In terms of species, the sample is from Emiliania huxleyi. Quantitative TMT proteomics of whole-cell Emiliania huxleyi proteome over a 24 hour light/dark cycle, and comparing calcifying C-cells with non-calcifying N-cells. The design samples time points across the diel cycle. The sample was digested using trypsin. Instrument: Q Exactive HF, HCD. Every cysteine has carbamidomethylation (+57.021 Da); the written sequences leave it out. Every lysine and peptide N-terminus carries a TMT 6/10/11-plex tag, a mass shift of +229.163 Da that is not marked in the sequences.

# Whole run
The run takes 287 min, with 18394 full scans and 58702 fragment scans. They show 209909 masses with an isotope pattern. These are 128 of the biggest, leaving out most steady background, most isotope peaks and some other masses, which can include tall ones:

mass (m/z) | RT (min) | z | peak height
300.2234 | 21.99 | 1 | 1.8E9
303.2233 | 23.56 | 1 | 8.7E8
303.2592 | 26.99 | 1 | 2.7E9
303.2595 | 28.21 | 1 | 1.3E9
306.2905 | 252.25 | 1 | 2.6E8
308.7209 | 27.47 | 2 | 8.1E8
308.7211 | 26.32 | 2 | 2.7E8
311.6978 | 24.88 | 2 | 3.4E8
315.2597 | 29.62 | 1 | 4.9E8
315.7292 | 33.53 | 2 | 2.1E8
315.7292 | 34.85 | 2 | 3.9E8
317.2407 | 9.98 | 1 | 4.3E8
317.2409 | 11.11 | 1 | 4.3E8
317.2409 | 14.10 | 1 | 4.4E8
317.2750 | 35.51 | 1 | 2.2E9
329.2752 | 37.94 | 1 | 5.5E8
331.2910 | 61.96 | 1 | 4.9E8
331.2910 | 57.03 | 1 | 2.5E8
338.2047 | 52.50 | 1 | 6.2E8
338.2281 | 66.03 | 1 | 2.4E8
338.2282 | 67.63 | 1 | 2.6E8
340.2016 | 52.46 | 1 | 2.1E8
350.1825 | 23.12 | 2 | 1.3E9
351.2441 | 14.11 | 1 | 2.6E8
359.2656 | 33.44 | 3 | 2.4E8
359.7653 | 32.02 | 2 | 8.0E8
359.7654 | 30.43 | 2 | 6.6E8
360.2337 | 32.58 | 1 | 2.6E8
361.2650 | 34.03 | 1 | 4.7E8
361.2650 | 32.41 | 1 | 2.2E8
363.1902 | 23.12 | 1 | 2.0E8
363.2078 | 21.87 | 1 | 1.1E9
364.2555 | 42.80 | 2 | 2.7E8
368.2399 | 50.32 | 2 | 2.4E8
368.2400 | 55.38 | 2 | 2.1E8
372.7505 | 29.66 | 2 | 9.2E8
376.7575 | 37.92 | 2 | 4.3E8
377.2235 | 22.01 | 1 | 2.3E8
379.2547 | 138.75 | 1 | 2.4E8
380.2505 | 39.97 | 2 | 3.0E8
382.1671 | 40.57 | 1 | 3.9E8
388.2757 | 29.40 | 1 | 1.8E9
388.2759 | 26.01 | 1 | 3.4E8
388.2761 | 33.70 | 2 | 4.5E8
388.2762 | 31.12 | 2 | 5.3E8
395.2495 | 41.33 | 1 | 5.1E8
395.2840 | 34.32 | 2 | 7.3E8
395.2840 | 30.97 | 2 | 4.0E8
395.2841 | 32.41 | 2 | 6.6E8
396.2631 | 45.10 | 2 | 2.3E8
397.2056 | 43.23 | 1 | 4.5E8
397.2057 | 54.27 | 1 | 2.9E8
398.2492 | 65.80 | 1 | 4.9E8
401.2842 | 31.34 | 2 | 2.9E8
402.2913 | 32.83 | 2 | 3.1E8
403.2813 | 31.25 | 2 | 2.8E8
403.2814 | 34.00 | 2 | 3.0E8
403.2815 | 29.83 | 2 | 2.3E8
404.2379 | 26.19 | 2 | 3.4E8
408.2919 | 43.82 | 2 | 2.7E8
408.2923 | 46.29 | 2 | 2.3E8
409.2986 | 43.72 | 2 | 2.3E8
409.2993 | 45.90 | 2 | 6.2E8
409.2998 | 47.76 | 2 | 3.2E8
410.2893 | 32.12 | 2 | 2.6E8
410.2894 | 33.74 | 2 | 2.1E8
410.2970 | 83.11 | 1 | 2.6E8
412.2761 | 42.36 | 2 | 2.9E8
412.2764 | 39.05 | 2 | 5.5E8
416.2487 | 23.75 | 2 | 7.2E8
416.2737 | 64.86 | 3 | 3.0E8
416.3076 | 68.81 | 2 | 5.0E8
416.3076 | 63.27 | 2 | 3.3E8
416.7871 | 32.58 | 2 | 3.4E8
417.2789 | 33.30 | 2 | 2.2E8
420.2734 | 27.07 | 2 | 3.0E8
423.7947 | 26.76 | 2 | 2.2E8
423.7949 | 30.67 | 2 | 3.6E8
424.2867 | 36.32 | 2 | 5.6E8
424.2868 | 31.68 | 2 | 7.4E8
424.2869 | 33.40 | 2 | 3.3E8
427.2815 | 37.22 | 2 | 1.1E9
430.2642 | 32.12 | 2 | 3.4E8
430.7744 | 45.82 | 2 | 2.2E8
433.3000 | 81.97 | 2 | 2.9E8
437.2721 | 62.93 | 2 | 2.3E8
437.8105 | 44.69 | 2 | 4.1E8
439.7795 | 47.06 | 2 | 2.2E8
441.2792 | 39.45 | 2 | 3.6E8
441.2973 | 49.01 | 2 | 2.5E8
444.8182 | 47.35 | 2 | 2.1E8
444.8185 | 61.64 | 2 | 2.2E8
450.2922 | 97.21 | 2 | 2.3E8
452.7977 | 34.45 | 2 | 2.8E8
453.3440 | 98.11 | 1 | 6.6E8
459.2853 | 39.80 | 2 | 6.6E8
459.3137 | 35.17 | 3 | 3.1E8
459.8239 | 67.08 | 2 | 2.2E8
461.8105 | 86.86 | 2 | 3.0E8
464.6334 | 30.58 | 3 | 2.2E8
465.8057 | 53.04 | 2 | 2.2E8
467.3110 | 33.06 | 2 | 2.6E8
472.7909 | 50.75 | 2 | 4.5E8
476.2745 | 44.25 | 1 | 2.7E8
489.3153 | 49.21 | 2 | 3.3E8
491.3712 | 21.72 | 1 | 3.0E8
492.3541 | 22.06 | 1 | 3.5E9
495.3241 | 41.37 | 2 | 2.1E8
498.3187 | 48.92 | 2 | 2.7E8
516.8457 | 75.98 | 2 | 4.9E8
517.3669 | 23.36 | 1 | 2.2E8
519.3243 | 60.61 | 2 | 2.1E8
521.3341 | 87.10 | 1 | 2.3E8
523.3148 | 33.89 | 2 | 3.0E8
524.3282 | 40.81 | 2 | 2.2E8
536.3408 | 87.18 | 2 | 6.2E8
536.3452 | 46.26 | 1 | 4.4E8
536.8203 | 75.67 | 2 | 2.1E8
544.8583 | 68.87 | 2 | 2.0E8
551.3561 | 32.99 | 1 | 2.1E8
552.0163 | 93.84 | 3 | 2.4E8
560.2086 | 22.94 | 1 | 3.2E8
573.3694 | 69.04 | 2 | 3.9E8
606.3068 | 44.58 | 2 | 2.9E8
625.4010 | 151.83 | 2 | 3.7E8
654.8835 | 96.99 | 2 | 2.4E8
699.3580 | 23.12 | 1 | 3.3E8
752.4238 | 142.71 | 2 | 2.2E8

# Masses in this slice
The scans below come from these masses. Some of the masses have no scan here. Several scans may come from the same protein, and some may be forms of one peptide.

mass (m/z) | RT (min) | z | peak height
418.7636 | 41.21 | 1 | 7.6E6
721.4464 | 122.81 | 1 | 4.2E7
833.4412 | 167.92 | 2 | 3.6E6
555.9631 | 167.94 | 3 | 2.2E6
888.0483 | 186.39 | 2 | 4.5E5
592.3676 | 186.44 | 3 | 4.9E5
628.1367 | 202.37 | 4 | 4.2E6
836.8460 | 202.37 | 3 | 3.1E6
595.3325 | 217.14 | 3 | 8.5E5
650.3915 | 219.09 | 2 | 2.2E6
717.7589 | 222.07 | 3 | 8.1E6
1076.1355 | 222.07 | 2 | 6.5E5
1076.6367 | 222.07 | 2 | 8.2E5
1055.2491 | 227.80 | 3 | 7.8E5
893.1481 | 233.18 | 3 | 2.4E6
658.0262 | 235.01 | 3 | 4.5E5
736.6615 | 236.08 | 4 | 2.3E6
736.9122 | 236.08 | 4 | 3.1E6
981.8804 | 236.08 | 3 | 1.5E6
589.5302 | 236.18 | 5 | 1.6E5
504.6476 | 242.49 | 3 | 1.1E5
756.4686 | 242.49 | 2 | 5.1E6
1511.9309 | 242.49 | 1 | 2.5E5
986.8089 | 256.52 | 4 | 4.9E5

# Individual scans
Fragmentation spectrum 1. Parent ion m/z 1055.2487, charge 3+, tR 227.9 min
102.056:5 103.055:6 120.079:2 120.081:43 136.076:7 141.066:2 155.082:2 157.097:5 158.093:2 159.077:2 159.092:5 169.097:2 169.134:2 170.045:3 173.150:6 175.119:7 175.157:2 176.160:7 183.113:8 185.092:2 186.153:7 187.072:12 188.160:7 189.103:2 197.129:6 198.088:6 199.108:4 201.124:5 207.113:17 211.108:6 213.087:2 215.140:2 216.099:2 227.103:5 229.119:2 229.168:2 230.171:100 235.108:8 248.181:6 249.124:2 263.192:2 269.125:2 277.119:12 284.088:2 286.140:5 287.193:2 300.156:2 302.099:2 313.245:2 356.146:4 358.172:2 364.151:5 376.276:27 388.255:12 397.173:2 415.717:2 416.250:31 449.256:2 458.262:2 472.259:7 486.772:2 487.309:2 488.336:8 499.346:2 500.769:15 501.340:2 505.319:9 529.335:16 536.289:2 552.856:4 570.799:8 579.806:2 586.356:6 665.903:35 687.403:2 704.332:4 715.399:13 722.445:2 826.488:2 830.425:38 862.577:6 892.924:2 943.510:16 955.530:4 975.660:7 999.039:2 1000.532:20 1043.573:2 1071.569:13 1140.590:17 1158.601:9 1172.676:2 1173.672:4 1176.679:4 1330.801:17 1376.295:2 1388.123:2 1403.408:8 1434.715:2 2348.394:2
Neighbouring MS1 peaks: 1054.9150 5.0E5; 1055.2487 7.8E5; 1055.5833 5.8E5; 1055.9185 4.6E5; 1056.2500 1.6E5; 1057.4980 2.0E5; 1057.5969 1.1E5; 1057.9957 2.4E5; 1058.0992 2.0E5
What it could be:
1. WLGEDLGASFEVGEIPEELKEK picked at isotope +1 [0.99]
Ions assigned:
102.056  E immonium
120.081  F immonium
141.066  AS-H2O internal
157.097  VG internal
159.077  AS internal
159.092  W immonium
187.072  GE internal
198.088  GAS-H2O internal
199.108  PE-CO internal
201.124  DL-CO internal
207.113  SF-CO internal
216.099  GAS internal
227.103  PE internal
229.119  DL internal
230.171  intact tag
235.108  SF internal
249.124  FE-CO internal
277.119  FE internal
284.088  GED-H2O internal
286.140  DLG internal
300.156  LGE internal
302.099  GED internal
356.146  PEE internal
364.151  SFE internal
376.276  y1
388.255  a1
416.250  b1
487.309  y2-H2O
488.336  y4²⁺
501.340  a2
505.319  y2
529.335  b2
552.856  y5²⁺
586.356  b3
665.903  y7²⁺
687.403  a4
715.399  b4
722.445  y8²⁺
826.488  PEELK internal
830.425  b5
862.577  y3
943.510  b6
955.530  PEELKE internal
975.660  y4
1000.532  b7
1043.573  a8
1071.569  b8
1140.590  b9-H2O
1158.601  b9
1330.801  y7
1434.715  b11

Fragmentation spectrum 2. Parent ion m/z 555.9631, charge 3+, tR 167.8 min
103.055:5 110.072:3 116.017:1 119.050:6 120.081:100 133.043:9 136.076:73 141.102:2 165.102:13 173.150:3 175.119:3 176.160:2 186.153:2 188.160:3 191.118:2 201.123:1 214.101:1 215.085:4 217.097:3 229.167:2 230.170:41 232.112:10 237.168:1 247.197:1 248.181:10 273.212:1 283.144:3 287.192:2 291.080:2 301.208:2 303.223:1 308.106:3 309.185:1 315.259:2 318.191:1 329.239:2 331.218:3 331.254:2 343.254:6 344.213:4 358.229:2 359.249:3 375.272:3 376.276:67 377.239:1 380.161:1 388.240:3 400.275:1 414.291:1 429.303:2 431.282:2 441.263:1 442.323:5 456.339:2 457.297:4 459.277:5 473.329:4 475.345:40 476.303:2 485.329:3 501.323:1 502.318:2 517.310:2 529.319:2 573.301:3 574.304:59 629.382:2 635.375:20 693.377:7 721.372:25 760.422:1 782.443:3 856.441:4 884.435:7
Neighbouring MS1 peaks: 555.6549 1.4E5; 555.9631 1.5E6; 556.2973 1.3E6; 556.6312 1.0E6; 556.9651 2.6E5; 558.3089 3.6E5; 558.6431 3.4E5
What it could be:
1. TGADFYFCVK [0.99]
Ions assigned:
120.081  F immonium
133.043  C(cam) immonium
136.076  Y immonium
230.170  intact tag
303.223  a1
308.106  FC internal
318.191  y3²⁺
331.218  b1
359.249  y1-NH3
376.276  y1
388.240  b2
431.282  a3
441.263  b3-H2O
459.277  b3
475.345  y2
574.304  b4
635.375  y3
693.377  a5
721.372  b5
782.443  y4
856.441  a6
884.435  b6

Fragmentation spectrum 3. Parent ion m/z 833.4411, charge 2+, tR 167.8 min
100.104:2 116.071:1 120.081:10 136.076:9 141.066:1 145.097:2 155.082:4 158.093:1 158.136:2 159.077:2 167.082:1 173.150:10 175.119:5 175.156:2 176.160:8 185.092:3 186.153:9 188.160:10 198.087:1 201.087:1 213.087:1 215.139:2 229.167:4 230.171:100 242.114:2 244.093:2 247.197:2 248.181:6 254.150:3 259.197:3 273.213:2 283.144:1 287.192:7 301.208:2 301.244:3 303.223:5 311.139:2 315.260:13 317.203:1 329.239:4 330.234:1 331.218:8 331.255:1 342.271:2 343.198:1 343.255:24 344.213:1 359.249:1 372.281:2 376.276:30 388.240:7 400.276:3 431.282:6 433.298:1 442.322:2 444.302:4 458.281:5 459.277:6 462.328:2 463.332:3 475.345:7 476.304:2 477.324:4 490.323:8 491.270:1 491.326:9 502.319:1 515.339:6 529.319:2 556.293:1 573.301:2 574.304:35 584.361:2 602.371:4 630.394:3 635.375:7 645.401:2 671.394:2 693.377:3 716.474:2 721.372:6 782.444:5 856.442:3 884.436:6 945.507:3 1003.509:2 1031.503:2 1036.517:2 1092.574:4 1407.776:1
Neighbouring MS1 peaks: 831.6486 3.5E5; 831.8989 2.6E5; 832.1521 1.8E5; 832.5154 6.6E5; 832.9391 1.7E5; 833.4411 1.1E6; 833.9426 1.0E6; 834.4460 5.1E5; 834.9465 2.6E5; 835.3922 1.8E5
Same neutral mass as scan 2, in a different charge state and at about the same time. The peaks in common include scan 2's b3, b4, b5, b6, y1, y2, y3 and y4.
What it could be:
1. TGADFYFCVK [0.99]
Ions assigned:
120.081  F immonium
136.076  Y immonium
230.171  intact tag
244.093  GAD internal
303.223  a1
331.218  b1
359.249  y1-NH3
376.276  y1
388.240  b2
431.282  a3
459.277  b3
475.345  y2
556.293  b4-H2O
574.304  b4
635.375  y3
693.377  a5
721.372  b5
782.444  y4
856.442  a6
884.436  b6
945.507  y5
1003.509  a7
1031.503  b7
1092.574  y6

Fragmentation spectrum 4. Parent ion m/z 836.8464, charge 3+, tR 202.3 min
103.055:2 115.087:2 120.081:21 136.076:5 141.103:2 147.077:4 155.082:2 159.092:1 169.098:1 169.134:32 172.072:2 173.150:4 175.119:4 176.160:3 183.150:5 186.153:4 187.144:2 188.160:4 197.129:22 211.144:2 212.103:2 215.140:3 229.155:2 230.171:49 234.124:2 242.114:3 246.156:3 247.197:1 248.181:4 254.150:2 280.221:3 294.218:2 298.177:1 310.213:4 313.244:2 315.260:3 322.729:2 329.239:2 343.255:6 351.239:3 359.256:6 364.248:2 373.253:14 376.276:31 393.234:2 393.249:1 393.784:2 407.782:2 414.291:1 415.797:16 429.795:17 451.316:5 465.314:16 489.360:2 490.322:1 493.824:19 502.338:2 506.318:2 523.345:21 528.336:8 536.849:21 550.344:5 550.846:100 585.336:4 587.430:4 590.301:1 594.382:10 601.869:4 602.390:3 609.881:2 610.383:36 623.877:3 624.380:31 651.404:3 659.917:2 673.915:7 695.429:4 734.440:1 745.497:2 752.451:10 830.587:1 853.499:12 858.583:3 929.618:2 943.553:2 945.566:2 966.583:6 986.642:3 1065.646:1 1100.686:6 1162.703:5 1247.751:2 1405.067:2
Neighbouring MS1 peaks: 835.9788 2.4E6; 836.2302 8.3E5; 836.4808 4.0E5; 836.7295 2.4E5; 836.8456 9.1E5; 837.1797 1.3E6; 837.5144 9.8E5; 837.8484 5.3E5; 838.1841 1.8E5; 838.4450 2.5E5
What it could be:
1. KGTLAGNFVPVLTGTAFK [0.99]
Ions assigned:
120.081  F immonium
169.134  VP-CO internal
172.072  GN internal
187.144  TL-CO internal
197.129  VP internal
215.140  TL internal
230.171  intact tag
294.218  b1²⁺
310.213  PVL internal
322.729  b2²⁺
364.248  b3-H2O²⁺
373.253  b3²⁺
376.276  y1
429.795  b4²⁺
465.314  b5²⁺
493.824  b6²⁺
506.318  y2-NH3
523.345  y2
550.846  b7²⁺
587.430  b1
594.382  y3
624.380  b8²⁺
673.915  b9²⁺
695.429  y4
734.440  y5-H2O
745.497  b3
752.451  y5
830.587  a4
853.499  y6
858.583  b4
929.618  b5
966.583  y7
986.642  b6
1065.646  y8
1100.686  b7
1162.703  y9
1247.751  b8

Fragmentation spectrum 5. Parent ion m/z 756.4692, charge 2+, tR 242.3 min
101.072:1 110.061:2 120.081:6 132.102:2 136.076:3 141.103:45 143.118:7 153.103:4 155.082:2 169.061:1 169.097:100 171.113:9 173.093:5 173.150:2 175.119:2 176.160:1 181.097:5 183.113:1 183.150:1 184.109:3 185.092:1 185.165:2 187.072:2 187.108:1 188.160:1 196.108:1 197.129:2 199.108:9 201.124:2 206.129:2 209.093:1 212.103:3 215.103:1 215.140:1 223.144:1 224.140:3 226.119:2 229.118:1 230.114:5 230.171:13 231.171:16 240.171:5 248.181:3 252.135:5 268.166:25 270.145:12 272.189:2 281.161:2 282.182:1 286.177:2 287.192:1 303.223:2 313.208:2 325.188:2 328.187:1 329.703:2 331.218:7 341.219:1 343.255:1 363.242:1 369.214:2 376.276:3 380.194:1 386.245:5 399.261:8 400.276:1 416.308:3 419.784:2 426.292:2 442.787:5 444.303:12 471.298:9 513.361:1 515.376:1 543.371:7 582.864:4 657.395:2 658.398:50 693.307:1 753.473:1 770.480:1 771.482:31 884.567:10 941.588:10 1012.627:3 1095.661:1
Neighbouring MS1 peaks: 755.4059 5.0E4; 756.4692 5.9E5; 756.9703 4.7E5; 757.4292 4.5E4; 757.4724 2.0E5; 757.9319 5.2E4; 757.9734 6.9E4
What it could be:
1. TIVDLLGATPAVL [0.99]
Ions assigned:
132.102  y1
212.103  GAT-H2O internal
230.114  GAT internal
230.171  intact tag
231.171  y2
252.135  ATP-H2O internal
268.166  PAV internal
270.145  ATP internal
303.223  a1
328.187  IVD internal
331.218  b1
369.214  TPAV internal
399.261  y4
416.308  a2
426.292  b2-H2O
444.303  b2
515.376  a3
543.371  b3
658.398  b4
753.473  b5-H2O
771.482  b5
884.567  b6
941.588  b7
1012.627  b8
1095.661  b9-H2O

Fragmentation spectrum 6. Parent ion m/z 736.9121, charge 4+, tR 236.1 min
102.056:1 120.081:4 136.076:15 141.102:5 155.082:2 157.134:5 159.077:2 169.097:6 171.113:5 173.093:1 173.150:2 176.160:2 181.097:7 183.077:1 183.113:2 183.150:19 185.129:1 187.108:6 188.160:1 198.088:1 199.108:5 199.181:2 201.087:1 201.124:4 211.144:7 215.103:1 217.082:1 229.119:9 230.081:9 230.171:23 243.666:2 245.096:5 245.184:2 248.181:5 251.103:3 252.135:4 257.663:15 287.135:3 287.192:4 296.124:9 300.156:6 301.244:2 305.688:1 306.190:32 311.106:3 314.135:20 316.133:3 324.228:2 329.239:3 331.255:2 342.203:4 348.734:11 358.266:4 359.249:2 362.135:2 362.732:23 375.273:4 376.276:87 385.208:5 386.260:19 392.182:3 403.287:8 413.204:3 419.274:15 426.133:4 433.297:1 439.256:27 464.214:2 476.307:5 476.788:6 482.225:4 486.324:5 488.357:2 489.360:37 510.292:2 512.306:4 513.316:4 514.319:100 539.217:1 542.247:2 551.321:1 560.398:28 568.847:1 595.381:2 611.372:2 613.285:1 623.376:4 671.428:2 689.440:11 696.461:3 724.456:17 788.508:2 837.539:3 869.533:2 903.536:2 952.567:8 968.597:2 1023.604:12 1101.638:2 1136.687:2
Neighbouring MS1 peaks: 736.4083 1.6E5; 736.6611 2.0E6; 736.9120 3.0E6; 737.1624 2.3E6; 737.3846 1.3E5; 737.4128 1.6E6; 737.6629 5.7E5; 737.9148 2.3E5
What it could be:
1. GVQPLLDAIIDYM[+15.9949]PAPTDVEAIK picked at isotope +1 [0.95]
Ions assigned:
102.056  E immonium
136.076  Y immonium
141.102  PA-CO internal
157.134  AI-CO internal
169.097  PA internal
171.113  PT-CO internal
173.093  EA-CO internal
181.097  PT-H2O internal
183.077  EA-H2O internal
183.150  PL-CO internal
185.129  AI internal
187.108  DV-CO internal
199.108  PT internal
201.087  EA internal
201.124  LD-CO internal
211.144  PL internal
215.103  DV internal
217.082  TD internal
229.119  LD internal
230.171  intact tag
245.096  M[+15.9949]P internal
245.184  y2²⁺
287.192  b1
296.124  PTD-H2O internal
300.156  LDA internal
311.106  YM[+15.9949] internal
314.135  PTD internal
316.133  M[+15.9949]PA internal
324.228  PLL internal
342.203  LLD internal
358.266  a2
359.249  y1-NH3
376.276  y1
386.260  b2
392.182  IDY internal
413.204  PTDV internal
426.133  DYM[+15.9949] internal
439.256  PLLD internal
482.225  PAPTD internal
486.324  a3
489.360  y2
510.292  PLLDA internal
514.319  b3
539.217  IDYM[+15.9949] internal
542.247  PTDVE internal
551.321  y8²⁺
560.398  y3
611.372  b4
613.285  PTDVEA internal
623.376  PLLDAI internal
671.428  y4-H2O
689.440  y4
696.461  a5
724.456  b5
788.508  y5
837.539  b6
903.536  y6
952.567  b7
1023.604  b8
1101.638  y8
1136.687  b9

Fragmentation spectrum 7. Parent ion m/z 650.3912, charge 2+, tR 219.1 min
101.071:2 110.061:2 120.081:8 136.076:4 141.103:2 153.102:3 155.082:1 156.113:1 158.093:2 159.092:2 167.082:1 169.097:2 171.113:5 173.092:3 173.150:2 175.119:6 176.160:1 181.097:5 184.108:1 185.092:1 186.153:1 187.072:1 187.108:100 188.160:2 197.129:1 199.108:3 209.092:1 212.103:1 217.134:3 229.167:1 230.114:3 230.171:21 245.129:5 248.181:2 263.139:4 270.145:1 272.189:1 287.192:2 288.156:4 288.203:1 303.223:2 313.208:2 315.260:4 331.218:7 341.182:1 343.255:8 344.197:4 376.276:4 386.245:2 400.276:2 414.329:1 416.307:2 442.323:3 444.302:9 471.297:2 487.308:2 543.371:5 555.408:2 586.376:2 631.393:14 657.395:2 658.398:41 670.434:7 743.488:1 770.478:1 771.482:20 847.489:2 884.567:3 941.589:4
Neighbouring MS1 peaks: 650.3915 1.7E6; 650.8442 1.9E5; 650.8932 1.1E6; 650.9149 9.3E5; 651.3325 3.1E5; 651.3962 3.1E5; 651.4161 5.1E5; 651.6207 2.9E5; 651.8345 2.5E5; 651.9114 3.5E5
Relative to scan 5, this peptide measures about 212.16 Da lighter. Shared peaks include scan 5's b1, b2, b3, b4, b5, b6 and b7. Moved by the same mass: scan 5's y4 to 187.108 (y2 here).
What it could be:
1. TIVDLLGATPA [0.99]
Ions assigned:
155.082  AT-H2O internal
169.097  y2-H2O
171.113  LG internal
173.092  AT internal
181.097  TP-H2O internal
187.108  y2
199.108  TP internal
212.103  GAT-H2O internal
230.114  GAT internal
230.171  intact tag
270.145  y3-H2O
288.156  y3
303.223  a1
331.218  b1
341.182  y4-H2O
416.307  a2
444.302  b2
543.371  b3
658.398  b4
743.488  a5
771.482  b5
884.567  b6
941.589  b7

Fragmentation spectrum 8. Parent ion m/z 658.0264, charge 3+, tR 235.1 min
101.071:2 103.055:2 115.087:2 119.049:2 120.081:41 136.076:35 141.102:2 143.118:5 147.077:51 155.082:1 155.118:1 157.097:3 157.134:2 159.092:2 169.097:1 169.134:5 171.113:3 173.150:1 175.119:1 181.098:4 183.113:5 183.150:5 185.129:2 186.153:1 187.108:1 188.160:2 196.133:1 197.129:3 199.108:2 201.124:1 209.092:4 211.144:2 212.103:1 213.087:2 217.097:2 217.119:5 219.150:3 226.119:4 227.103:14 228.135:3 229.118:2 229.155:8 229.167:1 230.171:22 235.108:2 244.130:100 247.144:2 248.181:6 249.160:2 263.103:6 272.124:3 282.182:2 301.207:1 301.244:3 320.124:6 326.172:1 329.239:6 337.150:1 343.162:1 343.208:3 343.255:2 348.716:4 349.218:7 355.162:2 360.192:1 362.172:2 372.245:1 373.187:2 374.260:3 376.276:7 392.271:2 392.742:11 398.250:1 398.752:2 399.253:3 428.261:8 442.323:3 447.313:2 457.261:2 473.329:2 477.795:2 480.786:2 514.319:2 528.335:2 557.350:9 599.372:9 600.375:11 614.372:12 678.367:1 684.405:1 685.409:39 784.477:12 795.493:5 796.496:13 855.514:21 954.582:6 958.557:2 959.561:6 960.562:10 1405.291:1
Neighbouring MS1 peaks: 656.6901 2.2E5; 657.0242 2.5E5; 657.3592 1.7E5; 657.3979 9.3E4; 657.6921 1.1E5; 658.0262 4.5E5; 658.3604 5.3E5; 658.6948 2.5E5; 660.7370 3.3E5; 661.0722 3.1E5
What it could be:
1. VLDGAVAVFDGVAGVEPQ [0.99]
Ions assigned:
101.071  Q immonium
120.081  F immonium
143.118  AV-CO internal
147.077  y1
157.097  GV internal
171.113  AV internal
201.124  LD-CO internal
219.150  VF-CO internal
226.119  y2-H2O
227.103  y2-NH3
228.135  GAV internal
229.118  LD internal
230.171  intact tag
235.108  FD-CO internal
244.130  y2
247.144  VF internal
263.103  FD internal
272.124  DGV internal
301.244  a1
320.124  FDG internal
326.172  VEP internal
329.239  b1
343.162  DGAV internal
355.162  y3-H2O
362.172  VFD internal
442.323  b2
557.350  b3
614.372  b4
685.409  b5
784.477  b6
855.514  b7
954.582  b8

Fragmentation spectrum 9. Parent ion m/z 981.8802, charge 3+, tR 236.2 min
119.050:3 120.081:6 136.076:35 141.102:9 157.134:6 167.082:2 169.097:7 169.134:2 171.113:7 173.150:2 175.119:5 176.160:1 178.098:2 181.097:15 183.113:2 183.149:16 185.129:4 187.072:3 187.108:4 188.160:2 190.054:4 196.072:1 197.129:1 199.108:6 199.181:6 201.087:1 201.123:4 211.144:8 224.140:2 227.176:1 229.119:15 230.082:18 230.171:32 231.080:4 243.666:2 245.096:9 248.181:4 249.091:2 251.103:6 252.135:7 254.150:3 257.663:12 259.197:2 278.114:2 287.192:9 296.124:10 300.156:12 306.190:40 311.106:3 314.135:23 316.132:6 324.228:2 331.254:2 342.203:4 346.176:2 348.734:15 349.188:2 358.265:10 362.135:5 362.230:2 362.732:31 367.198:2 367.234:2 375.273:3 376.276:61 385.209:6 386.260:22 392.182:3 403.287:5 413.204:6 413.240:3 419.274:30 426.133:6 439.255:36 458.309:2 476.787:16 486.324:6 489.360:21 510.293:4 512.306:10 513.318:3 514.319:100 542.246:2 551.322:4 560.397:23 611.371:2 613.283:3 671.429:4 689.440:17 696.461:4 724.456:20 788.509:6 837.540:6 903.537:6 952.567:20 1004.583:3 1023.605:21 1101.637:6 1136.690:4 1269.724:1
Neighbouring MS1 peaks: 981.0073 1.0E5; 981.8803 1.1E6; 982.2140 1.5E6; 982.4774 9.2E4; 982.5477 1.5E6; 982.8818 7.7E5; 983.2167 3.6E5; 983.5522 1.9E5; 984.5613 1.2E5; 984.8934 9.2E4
What it could be:
1. GVQPLLDAIIDYM[+15.9949]PAPTDVEAIK [0.99]
Ions assigned:
136.076  Y immonium
141.102  PA-CO internal
157.134  AI-CO internal
169.097  PA internal
171.113  PT-CO internal
181.097  PT-H2O internal
183.149  PL-CO internal
185.129  AI internal
187.072  DA internal
199.108  PT internal
199.181  LL-CO internal
201.087  EA internal
201.123  LD-CO internal
211.144  PL internal
227.176  LL internal
229.119  LD internal
230.171  intact tag
245.096  M[+15.9949]P internal
259.197  a1
287.192  b1
296.124  PTD-H2O internal
300.156  LDA internal
311.106  YM[+15.9949] internal
314.135  PTD internal
316.132  M[+15.9949]PA internal
324.228  PLL internal
342.203  LLD internal
358.265  a2
367.198  PAPT internal
376.276  y1
386.260  b2
392.182  IDY internal
413.204  PTDV internal
413.240  LLDA internal
426.133  DYM[+15.9949] internal
439.255  PLLD internal
486.324  a3
489.360  y2
510.293  PLLDA internal
514.319  b3
542.246  PTDVE internal
551.322  y8²⁺
560.397  y3
611.371  b4
613.283  PTDVEA internal
671.429  y4-H2O
689.440  y4
696.461  a5
724.456  b5
788.509  y5
837.540  b6
903.537  y6
952.567  b7
1004.583  y7
1023.605  b8
1101.637  y8
1136.690  b9
1269.724  y10

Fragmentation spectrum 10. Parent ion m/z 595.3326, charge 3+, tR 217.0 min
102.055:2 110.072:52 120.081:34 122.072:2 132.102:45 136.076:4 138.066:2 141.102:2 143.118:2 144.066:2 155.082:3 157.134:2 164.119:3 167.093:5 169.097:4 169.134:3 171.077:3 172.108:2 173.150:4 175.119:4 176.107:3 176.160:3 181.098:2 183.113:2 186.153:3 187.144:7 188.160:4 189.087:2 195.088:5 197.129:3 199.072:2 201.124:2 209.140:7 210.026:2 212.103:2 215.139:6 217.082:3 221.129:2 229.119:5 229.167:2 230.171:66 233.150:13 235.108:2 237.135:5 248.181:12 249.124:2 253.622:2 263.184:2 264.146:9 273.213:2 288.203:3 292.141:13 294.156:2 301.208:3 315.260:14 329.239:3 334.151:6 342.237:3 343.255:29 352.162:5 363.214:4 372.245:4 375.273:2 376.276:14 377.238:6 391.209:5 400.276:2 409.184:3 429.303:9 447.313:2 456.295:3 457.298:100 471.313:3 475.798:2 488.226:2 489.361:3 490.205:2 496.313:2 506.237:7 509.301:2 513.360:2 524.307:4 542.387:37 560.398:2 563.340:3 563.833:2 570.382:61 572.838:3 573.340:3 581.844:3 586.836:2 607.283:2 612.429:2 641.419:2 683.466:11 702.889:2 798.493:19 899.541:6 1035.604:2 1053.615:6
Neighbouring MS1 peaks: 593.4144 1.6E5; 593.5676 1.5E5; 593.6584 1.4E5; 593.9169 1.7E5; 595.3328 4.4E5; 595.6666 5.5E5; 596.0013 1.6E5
What it could be:
1. INIIDTPGHVDFTL [0.70]
2. INIIDTPGHVDFTI [0.25]
I/L variants: identical fragment masses.
Ions assigned (best match):
110.072  H immonium
120.081  F immonium
132.102  y1
155.082  PG internal
167.093  GH-CO internal
189.087  DT-CO internal
195.088  GH internal
199.072  DT-H2O internal
201.124  ID-CO internal
209.140  HV-CO internal
215.139  y2-H2O
217.082  DT internal
221.129  FT-CO internal
229.119  ID internal
230.171  intact tag
233.150  y2
237.135  HV internal
249.124  FT internal
292.141  PGH internal
294.156  GHV internal
315.260  a1
343.255  b1
352.162  HVD internal
391.209  PGHV internal
409.184  GHVD internal
429.303  a2
457.298  b2
506.237  PGHVD internal
542.387  a3
570.382  b3
586.836  b9-H2O²⁺
683.466  b4
702.889  b11²⁺
798.493  b5
899.541  b6
1035.604  b8-H2O
1053.615  b8

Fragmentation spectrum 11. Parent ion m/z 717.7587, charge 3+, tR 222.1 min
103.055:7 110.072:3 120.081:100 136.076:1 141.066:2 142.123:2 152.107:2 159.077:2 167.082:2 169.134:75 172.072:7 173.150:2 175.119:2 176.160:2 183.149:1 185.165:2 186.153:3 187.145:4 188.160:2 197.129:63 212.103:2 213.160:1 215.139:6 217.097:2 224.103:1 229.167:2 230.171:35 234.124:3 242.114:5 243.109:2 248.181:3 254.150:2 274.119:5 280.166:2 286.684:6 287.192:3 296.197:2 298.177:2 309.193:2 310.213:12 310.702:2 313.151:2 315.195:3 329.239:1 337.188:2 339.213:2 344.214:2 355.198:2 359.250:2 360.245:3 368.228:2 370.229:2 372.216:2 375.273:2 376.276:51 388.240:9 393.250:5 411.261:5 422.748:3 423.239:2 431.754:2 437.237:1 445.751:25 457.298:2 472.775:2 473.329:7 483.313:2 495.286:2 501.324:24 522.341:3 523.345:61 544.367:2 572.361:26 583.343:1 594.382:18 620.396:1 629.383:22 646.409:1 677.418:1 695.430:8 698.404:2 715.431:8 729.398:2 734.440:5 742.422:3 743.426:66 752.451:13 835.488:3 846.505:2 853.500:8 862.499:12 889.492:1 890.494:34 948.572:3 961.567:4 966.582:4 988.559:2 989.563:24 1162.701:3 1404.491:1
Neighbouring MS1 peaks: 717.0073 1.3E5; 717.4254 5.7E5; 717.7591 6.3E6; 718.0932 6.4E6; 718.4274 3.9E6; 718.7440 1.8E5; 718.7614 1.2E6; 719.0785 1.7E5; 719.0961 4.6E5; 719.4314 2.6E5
Compared with scan 4, this peptide measures about 357.26 Da lighter. The peaks in common include that scan's y1, y2, y3, y4, y5, y6, y7 and y9. Shifted by that mass: that scan's b3 to 388.240 (b2 here), b4 to 501.324 (b3 here), b5 to 572.361 (b4 here), b6 to 629.383 (b5 here), b7 to 743.426 (b6 here).
What it could be:
1. GTLAGNFVPVLTGTAFK [0.99]
Ions assigned:
120.081  F immonium
141.066  TG-H2O internal
159.077  TG internal
169.134  VP-CO internal
172.072  GN internal
185.165  VL-CO internal
187.145  TL-CO internal
197.129  VP internal
213.160  VL internal
215.139  TL internal
230.171  intact tag
243.109  AGN internal
287.192  b1
296.197  VPV internal
310.213  PVL internal
339.213  y4-H2O²⁺
359.250  y1-NH3
360.245  a2
370.229  b2-H2O
376.276  y1
388.240  b2
411.261  PVLT internal
473.329  a3
483.313  b3-H2O
501.324  b3
523.345  y2
544.367  a4
572.361  b4
594.382  y3
629.383  b5
677.418  y4-H2O
695.430  y4
715.431  a6
734.440  y5-H2O
743.426  b6
752.451  y5
835.488  y6-H2O
853.500  y6
862.499  a7
890.494  b7
948.572  y7-H2O
961.567  a8
966.582  y7
989.563  b8
1162.701  y9

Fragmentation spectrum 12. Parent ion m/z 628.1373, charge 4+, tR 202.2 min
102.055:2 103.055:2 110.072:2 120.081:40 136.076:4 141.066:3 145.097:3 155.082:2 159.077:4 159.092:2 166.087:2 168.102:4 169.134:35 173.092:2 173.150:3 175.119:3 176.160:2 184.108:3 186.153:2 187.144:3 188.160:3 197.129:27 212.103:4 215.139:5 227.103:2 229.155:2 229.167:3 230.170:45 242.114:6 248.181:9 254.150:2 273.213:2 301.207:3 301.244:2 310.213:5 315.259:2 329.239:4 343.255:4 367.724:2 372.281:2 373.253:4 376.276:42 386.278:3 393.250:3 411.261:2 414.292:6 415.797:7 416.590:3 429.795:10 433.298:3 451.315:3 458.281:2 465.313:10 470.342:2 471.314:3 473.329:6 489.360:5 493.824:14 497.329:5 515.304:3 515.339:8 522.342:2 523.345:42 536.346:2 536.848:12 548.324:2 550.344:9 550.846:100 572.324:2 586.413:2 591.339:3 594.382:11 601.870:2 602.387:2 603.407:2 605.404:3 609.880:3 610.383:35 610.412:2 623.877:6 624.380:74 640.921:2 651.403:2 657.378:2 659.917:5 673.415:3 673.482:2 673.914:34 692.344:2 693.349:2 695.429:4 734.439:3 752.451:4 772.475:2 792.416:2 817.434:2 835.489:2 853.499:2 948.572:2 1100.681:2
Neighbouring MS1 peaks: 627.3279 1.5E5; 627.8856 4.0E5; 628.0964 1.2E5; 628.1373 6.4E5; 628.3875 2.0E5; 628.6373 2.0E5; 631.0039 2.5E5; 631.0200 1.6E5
What it could be:
1. KGTLAGNFVPVLTGTAFK picked at isotope +1 [0.99]
Ions assigned:
120.081  F immonium
141.066  GT-H2O internal
145.097  TA-CO internal
155.082  TA-H2O internal
159.077  GT internal
169.134  VP-CO internal
173.092  TA internal
187.144  TL-CO internal
197.129  VP internal
215.139  TL internal
230.170  intact tag
310.213  PVL internal
367.724  y5-H2O²⁺
373.253  b3²⁺
376.276  y1
411.261  PVLT internal
429.795  b4²⁺
465.313  b5²⁺
493.824  b6²⁺
523.345  y2
550.846  b7²⁺
594.382  y3
624.380  b8²⁺
673.914  b9²⁺
695.429  y4
734.439  y5-H2O
752.451  y5
835.489  y6-H2O
853.499  y6
948.572  y7-H2O
1100.681  b7

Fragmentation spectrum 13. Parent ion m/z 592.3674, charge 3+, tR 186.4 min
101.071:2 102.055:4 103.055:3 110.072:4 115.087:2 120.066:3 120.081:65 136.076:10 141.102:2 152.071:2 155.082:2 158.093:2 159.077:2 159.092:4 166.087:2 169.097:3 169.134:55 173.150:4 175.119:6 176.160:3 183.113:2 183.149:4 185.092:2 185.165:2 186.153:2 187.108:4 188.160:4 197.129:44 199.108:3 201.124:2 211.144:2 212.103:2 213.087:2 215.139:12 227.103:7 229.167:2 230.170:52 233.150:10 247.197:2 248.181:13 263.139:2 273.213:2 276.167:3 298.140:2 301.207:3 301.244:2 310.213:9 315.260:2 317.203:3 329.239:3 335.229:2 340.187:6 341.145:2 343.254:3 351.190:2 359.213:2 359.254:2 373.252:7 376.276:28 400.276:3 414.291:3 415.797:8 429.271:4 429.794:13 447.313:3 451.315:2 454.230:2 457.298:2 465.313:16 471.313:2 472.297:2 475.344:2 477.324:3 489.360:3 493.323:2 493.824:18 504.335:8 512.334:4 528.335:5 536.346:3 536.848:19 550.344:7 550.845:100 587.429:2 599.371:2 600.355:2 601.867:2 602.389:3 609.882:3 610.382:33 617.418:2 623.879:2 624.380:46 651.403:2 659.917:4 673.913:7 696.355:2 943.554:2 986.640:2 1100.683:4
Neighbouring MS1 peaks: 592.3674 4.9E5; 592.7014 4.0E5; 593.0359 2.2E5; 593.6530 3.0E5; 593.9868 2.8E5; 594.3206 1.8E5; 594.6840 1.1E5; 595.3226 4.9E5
Against scan 4, the neutral mass is about 733.44 Da lighter. Shared peaks include scan 4's b4²⁺, b5²⁺, b6, b6²⁺, b7, b7²⁺, b8²⁺ and b9²⁺. Moved by the same mass: that scan's y6 to 120.066 (y1 here), y7 to 233.150 (y2 here), y9 to 429.271 (y4 here).
What it could be:
1. KGTLAGNFVPVLT [0.99]
Ions assigned:
102.055  y1-H2O
120.066  y1
120.081  F immonium
159.077  GT internal
169.134  VP-CO internal
197.129  VP internal
215.139  y2-H2O
230.170  intact tag
233.150  y2
310.213  PVL internal
373.252  b3²⁺
429.271  y4
429.794  b4²⁺
465.313  b5²⁺
493.824  b6²⁺
528.335  y5
550.845  b7²⁺
587.429  b1
624.380  b8²⁺
673.913  b9²⁺
986.640  b6
1100.683  b7

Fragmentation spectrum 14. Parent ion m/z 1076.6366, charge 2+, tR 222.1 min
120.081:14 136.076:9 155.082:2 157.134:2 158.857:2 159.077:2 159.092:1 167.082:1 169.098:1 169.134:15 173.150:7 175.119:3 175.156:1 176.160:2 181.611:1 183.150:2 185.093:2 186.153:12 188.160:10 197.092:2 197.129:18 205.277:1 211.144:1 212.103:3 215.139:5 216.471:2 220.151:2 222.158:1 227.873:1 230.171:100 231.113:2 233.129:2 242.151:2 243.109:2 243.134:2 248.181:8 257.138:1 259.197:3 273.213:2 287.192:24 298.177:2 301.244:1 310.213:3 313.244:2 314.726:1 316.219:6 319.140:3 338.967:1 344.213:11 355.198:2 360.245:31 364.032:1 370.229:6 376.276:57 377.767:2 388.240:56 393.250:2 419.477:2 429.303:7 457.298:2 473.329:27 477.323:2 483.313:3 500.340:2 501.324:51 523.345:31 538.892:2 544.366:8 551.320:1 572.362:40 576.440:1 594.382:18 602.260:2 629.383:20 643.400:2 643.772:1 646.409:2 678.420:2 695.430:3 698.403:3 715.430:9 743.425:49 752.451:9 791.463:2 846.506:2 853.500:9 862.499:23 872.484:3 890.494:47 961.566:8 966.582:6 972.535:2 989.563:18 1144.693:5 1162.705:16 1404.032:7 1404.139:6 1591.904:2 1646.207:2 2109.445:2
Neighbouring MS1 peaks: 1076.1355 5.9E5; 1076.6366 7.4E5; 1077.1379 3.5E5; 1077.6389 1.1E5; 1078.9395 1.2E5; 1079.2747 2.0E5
What it could be:
1. GTLAGNFVPVLTGTAFK picked at isotope +1 [0.99]
Ions assigned:
120.081  F immonium
159.077  TG internal
169.134  VP-CO internal
197.129  VP internal
215.139  TL internal
230.171  intact tag
242.151  LAG internal
243.109  AGN internal
259.197  a1
287.192  b1
310.213  PVL internal
319.140  GNF internal
360.245  a2
370.229  b2-H2O
376.276  y1
388.240  b2
473.329  a3
483.313  b3-H2O
501.324  b3
523.345  y2
544.366  a4
572.362  b4
594.382  y3
629.383  b5
695.430  y4
715.430  a6
743.425  b6
752.451  y5
853.500  y6
862.499  a7
872.484  b7-H2O
890.494  b7
961.566  a8
966.582  y7
972.535  b8-NH3
989.563  b8
1144.693  y9-H2O
1162.705  y9

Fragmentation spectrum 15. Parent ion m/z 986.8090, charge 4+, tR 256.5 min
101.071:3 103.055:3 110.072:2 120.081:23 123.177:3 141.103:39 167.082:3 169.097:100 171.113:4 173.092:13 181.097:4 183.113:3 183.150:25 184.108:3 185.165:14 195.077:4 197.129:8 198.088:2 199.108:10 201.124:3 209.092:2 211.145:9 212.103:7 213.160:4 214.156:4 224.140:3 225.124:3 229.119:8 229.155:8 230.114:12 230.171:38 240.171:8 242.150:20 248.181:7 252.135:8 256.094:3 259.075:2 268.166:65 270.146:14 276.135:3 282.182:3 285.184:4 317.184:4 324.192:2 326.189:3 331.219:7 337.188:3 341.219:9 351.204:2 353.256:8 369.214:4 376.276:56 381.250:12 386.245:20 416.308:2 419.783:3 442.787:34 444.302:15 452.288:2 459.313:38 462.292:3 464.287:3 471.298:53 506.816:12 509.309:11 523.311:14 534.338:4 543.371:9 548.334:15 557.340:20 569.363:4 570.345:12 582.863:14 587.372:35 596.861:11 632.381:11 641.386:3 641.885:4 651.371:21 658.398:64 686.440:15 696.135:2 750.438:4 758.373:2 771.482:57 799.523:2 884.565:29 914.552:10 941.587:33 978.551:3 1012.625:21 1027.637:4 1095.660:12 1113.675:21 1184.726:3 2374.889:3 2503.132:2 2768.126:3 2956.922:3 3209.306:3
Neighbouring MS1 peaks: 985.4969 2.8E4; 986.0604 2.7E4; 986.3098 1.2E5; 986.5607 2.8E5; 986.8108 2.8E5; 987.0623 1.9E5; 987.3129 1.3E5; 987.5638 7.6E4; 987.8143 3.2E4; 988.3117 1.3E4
What it could be:
1. TIVDLLGATPAVLQLPIGSESDFQGVIDLVQM[+15.9949]K picked at isotope +2 [0.90]
Ions assigned:
101.071  Q immonium
120.081  F immonium
212.103  GAT-H2O internal
230.114  GAT internal
230.171  intact tag
242.150  LGA internal
252.135  ATP-H2O internal
268.166  PAV internal
270.146  ATP internal
326.189  y3²⁺
331.219  b1
341.219  VLQ internal
369.214  TPAV internal
376.276  y1
381.250  PAVL internal
416.308  a2
444.302  b2
452.288  LQLP internal
459.313  y2-CH4SO
509.309  PAVLQ internal
523.311  y2
543.371  b3
587.372  y3-CH4SO
651.371  y3
658.398  b4
686.440  y4-CH4SO
750.438  y4
771.482  b5
799.523  y5-CH4SO
884.565  b6
914.552  y6-CH4SO
941.587  b7
978.551  y6
1012.625  b8
1027.637  y7-CH4SO
1095.660  b9-H2O
1113.675  b9

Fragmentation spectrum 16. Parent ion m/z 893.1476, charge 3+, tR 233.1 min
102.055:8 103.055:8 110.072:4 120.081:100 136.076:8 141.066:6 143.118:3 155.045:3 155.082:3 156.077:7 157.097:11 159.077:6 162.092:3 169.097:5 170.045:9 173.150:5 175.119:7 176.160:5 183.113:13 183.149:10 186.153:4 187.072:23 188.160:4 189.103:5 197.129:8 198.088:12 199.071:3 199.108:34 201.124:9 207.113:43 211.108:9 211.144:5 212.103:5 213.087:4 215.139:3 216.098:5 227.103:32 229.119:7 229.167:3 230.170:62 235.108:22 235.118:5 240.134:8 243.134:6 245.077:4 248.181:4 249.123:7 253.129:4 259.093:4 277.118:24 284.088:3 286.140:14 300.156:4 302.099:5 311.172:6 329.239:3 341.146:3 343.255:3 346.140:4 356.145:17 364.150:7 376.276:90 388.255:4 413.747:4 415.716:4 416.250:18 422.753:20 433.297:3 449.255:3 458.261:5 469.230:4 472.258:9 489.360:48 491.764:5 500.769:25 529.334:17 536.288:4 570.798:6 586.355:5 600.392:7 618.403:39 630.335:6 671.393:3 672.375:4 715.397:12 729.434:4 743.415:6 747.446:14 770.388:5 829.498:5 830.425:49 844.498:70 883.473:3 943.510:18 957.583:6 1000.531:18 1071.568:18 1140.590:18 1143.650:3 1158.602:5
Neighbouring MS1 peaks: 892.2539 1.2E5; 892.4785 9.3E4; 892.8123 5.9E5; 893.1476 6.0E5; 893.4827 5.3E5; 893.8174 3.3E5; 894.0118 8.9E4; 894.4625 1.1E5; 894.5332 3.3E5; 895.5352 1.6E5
What it could be:
1. WLGEDLGASFEVGEIPEELK picked at isotope +1 [0.99]
Ions assigned:
102.055  E immonium
120.081  F immonium
141.066  AS-H2O internal
157.097  VG internal
159.077  AS internal
183.149  IP-CO internal
187.072  GE internal
198.088  GAS-H2O internal
199.108  PE-CO internal
201.124  DL-CO internal
207.113  SF-CO internal
211.144  IP internal
215.139  EI-CO internal
216.098  GAS internal
227.103  PE internal
229.119  DL internal
230.170  intact tag
235.108  SF internal
243.134  EI internal
245.077  ED internal
249.123  FE-CO internal
259.093  EE internal
277.118  FE internal
284.088  GED-H2O internal
286.140  DLG internal
300.156  LGE internal
302.099  GED internal
346.140  SFE-H2O internal
356.145  PEE internal
364.150  SFE internal
376.276  y1
388.255  a1
413.747  y5-H2O²⁺
416.250  b1
422.753  y5²⁺
469.230  EIPE internal
489.360  y2
529.334  b2
586.355  b3
600.392  y3-H2O
618.403  y3
715.397  b4
729.434  y4-H2O
747.446  y4
830.425  b5
844.498  y5
943.510  b6
957.583  y6
1000.531  b7
1071.568  b8
1140.590  b9-H2O
1143.650  y8
1158.602  b9

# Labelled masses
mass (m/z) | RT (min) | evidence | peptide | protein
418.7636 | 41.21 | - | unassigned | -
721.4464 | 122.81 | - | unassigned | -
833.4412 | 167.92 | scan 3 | TGADFYFCVK | Tr-type G domain-containing protein (A0A7S3RYX1)
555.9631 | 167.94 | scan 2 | TGADFYFCVK | Tr-type G domain-containing protein (A0A7S3RYX1)
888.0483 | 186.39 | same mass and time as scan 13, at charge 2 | KGTLAGNFVPVLT | Tr-type G domain-containing protein (A0A7S3RYX1)
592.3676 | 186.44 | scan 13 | KGTLAGNFVPVLT | Tr-type G domain-containing protein (A0A7S3RYX1)
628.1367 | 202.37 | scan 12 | KGTLAGNFVPVLTGTAFK picked at isotope +1 | Tr-type G domain-containing protein (A0A7S3RYX1)
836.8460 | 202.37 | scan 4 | KGTLAGNFVPVLTGTAFK | Tr-type G domain-containing protein (A0A7S3RYX1)
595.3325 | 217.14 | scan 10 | INIIDTPGHVDFTL (I or L uncertain) | Tr-type G domain-containing protein (A0A7S3RYX1)
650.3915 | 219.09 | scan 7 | TIVDLLGATPA | Tr-type G domain-containing protein (A0A7S3RYX1)
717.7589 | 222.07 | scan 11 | GTLAGNFVPVLTGTAFK | Tr-type G domain-containing protein (A0A7S3RYX1)
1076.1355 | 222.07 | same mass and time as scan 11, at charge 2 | GTLAGNFVPVLTGTAFK | Tr-type G domain-containing protein (A0A7S3RYX1)
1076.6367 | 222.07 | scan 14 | GTLAGNFVPVLTGTAFK picked at isotope +1 | Tr-type G domain-containing protein (A0A7S3RYX1)
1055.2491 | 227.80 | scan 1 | WLGEDLGASFEVGEIPEELKEK picked at isotope +1 | Tr-type G domain-containing protein (A0A7S3RYX1)
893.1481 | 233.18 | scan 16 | WLGEDLGASFEVGEIPEELK picked at isotope +1 | Tr-type G domain-containing protein (A0A7S3RYX1)
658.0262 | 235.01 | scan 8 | VLDGAVAVFDGVAGVEPQ | Tr-type G domain-containing protein (A0A7S3RYX1)
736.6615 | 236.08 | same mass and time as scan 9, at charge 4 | GVQPLLDAIIDYM[+15.9949]PAPTDVEAIK | Tr-type G domain-containing protein (A0A7S3RYX1)
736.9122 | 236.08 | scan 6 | GVQPLLDAIIDYM[+15.9949]PAPTDVEAIK picked at isotope +1 | Tr-type G domain-containing protein (A0A7S3RYX1)
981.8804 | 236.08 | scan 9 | GVQPLLDAIIDYM[+15.9949]PAPTDVEAIK | Tr-type G domain-containing protein (A0A7S3RYX1)
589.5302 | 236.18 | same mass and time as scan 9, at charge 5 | GVQPLLDAIIDYM[+15.9949]PAPTDVEAIK | Tr-type G domain-containing protein (A0A7S3RYX1)
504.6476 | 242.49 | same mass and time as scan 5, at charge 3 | TIVDLLGATPAVL | Tr-type G domain-containing protein (A0A7S3RYX1)
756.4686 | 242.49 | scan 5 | TIVDLLGATPAVL | Tr-type G domain-containing protein (A0A7S3RYX1)
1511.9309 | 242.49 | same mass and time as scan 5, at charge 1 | TIVDLLGATPAVL | Tr-type G domain-containing protein (A0A7S3RYX1)
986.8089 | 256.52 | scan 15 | TIVDLLGATPAVLQLPIGSESDFQGVIDLVQM[+15.9949]K picked at isotope +2 | Tr-type G domain-containing protein (A0A7S3RYX1)

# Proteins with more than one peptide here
- Scans 1, 2, 3, 4, 5, 6, 7, 8, 9, 10, 11, 12, 13, 14, 15 and 16: 12 peptides of Tr-type G domain-containing protein (EHUX00137_LOCUS10795, A0A7S3RYX1). These scans cover residues 154-167, 175-192, 217-259, 263-284, 324-341 and 344-366 of its 780 residues.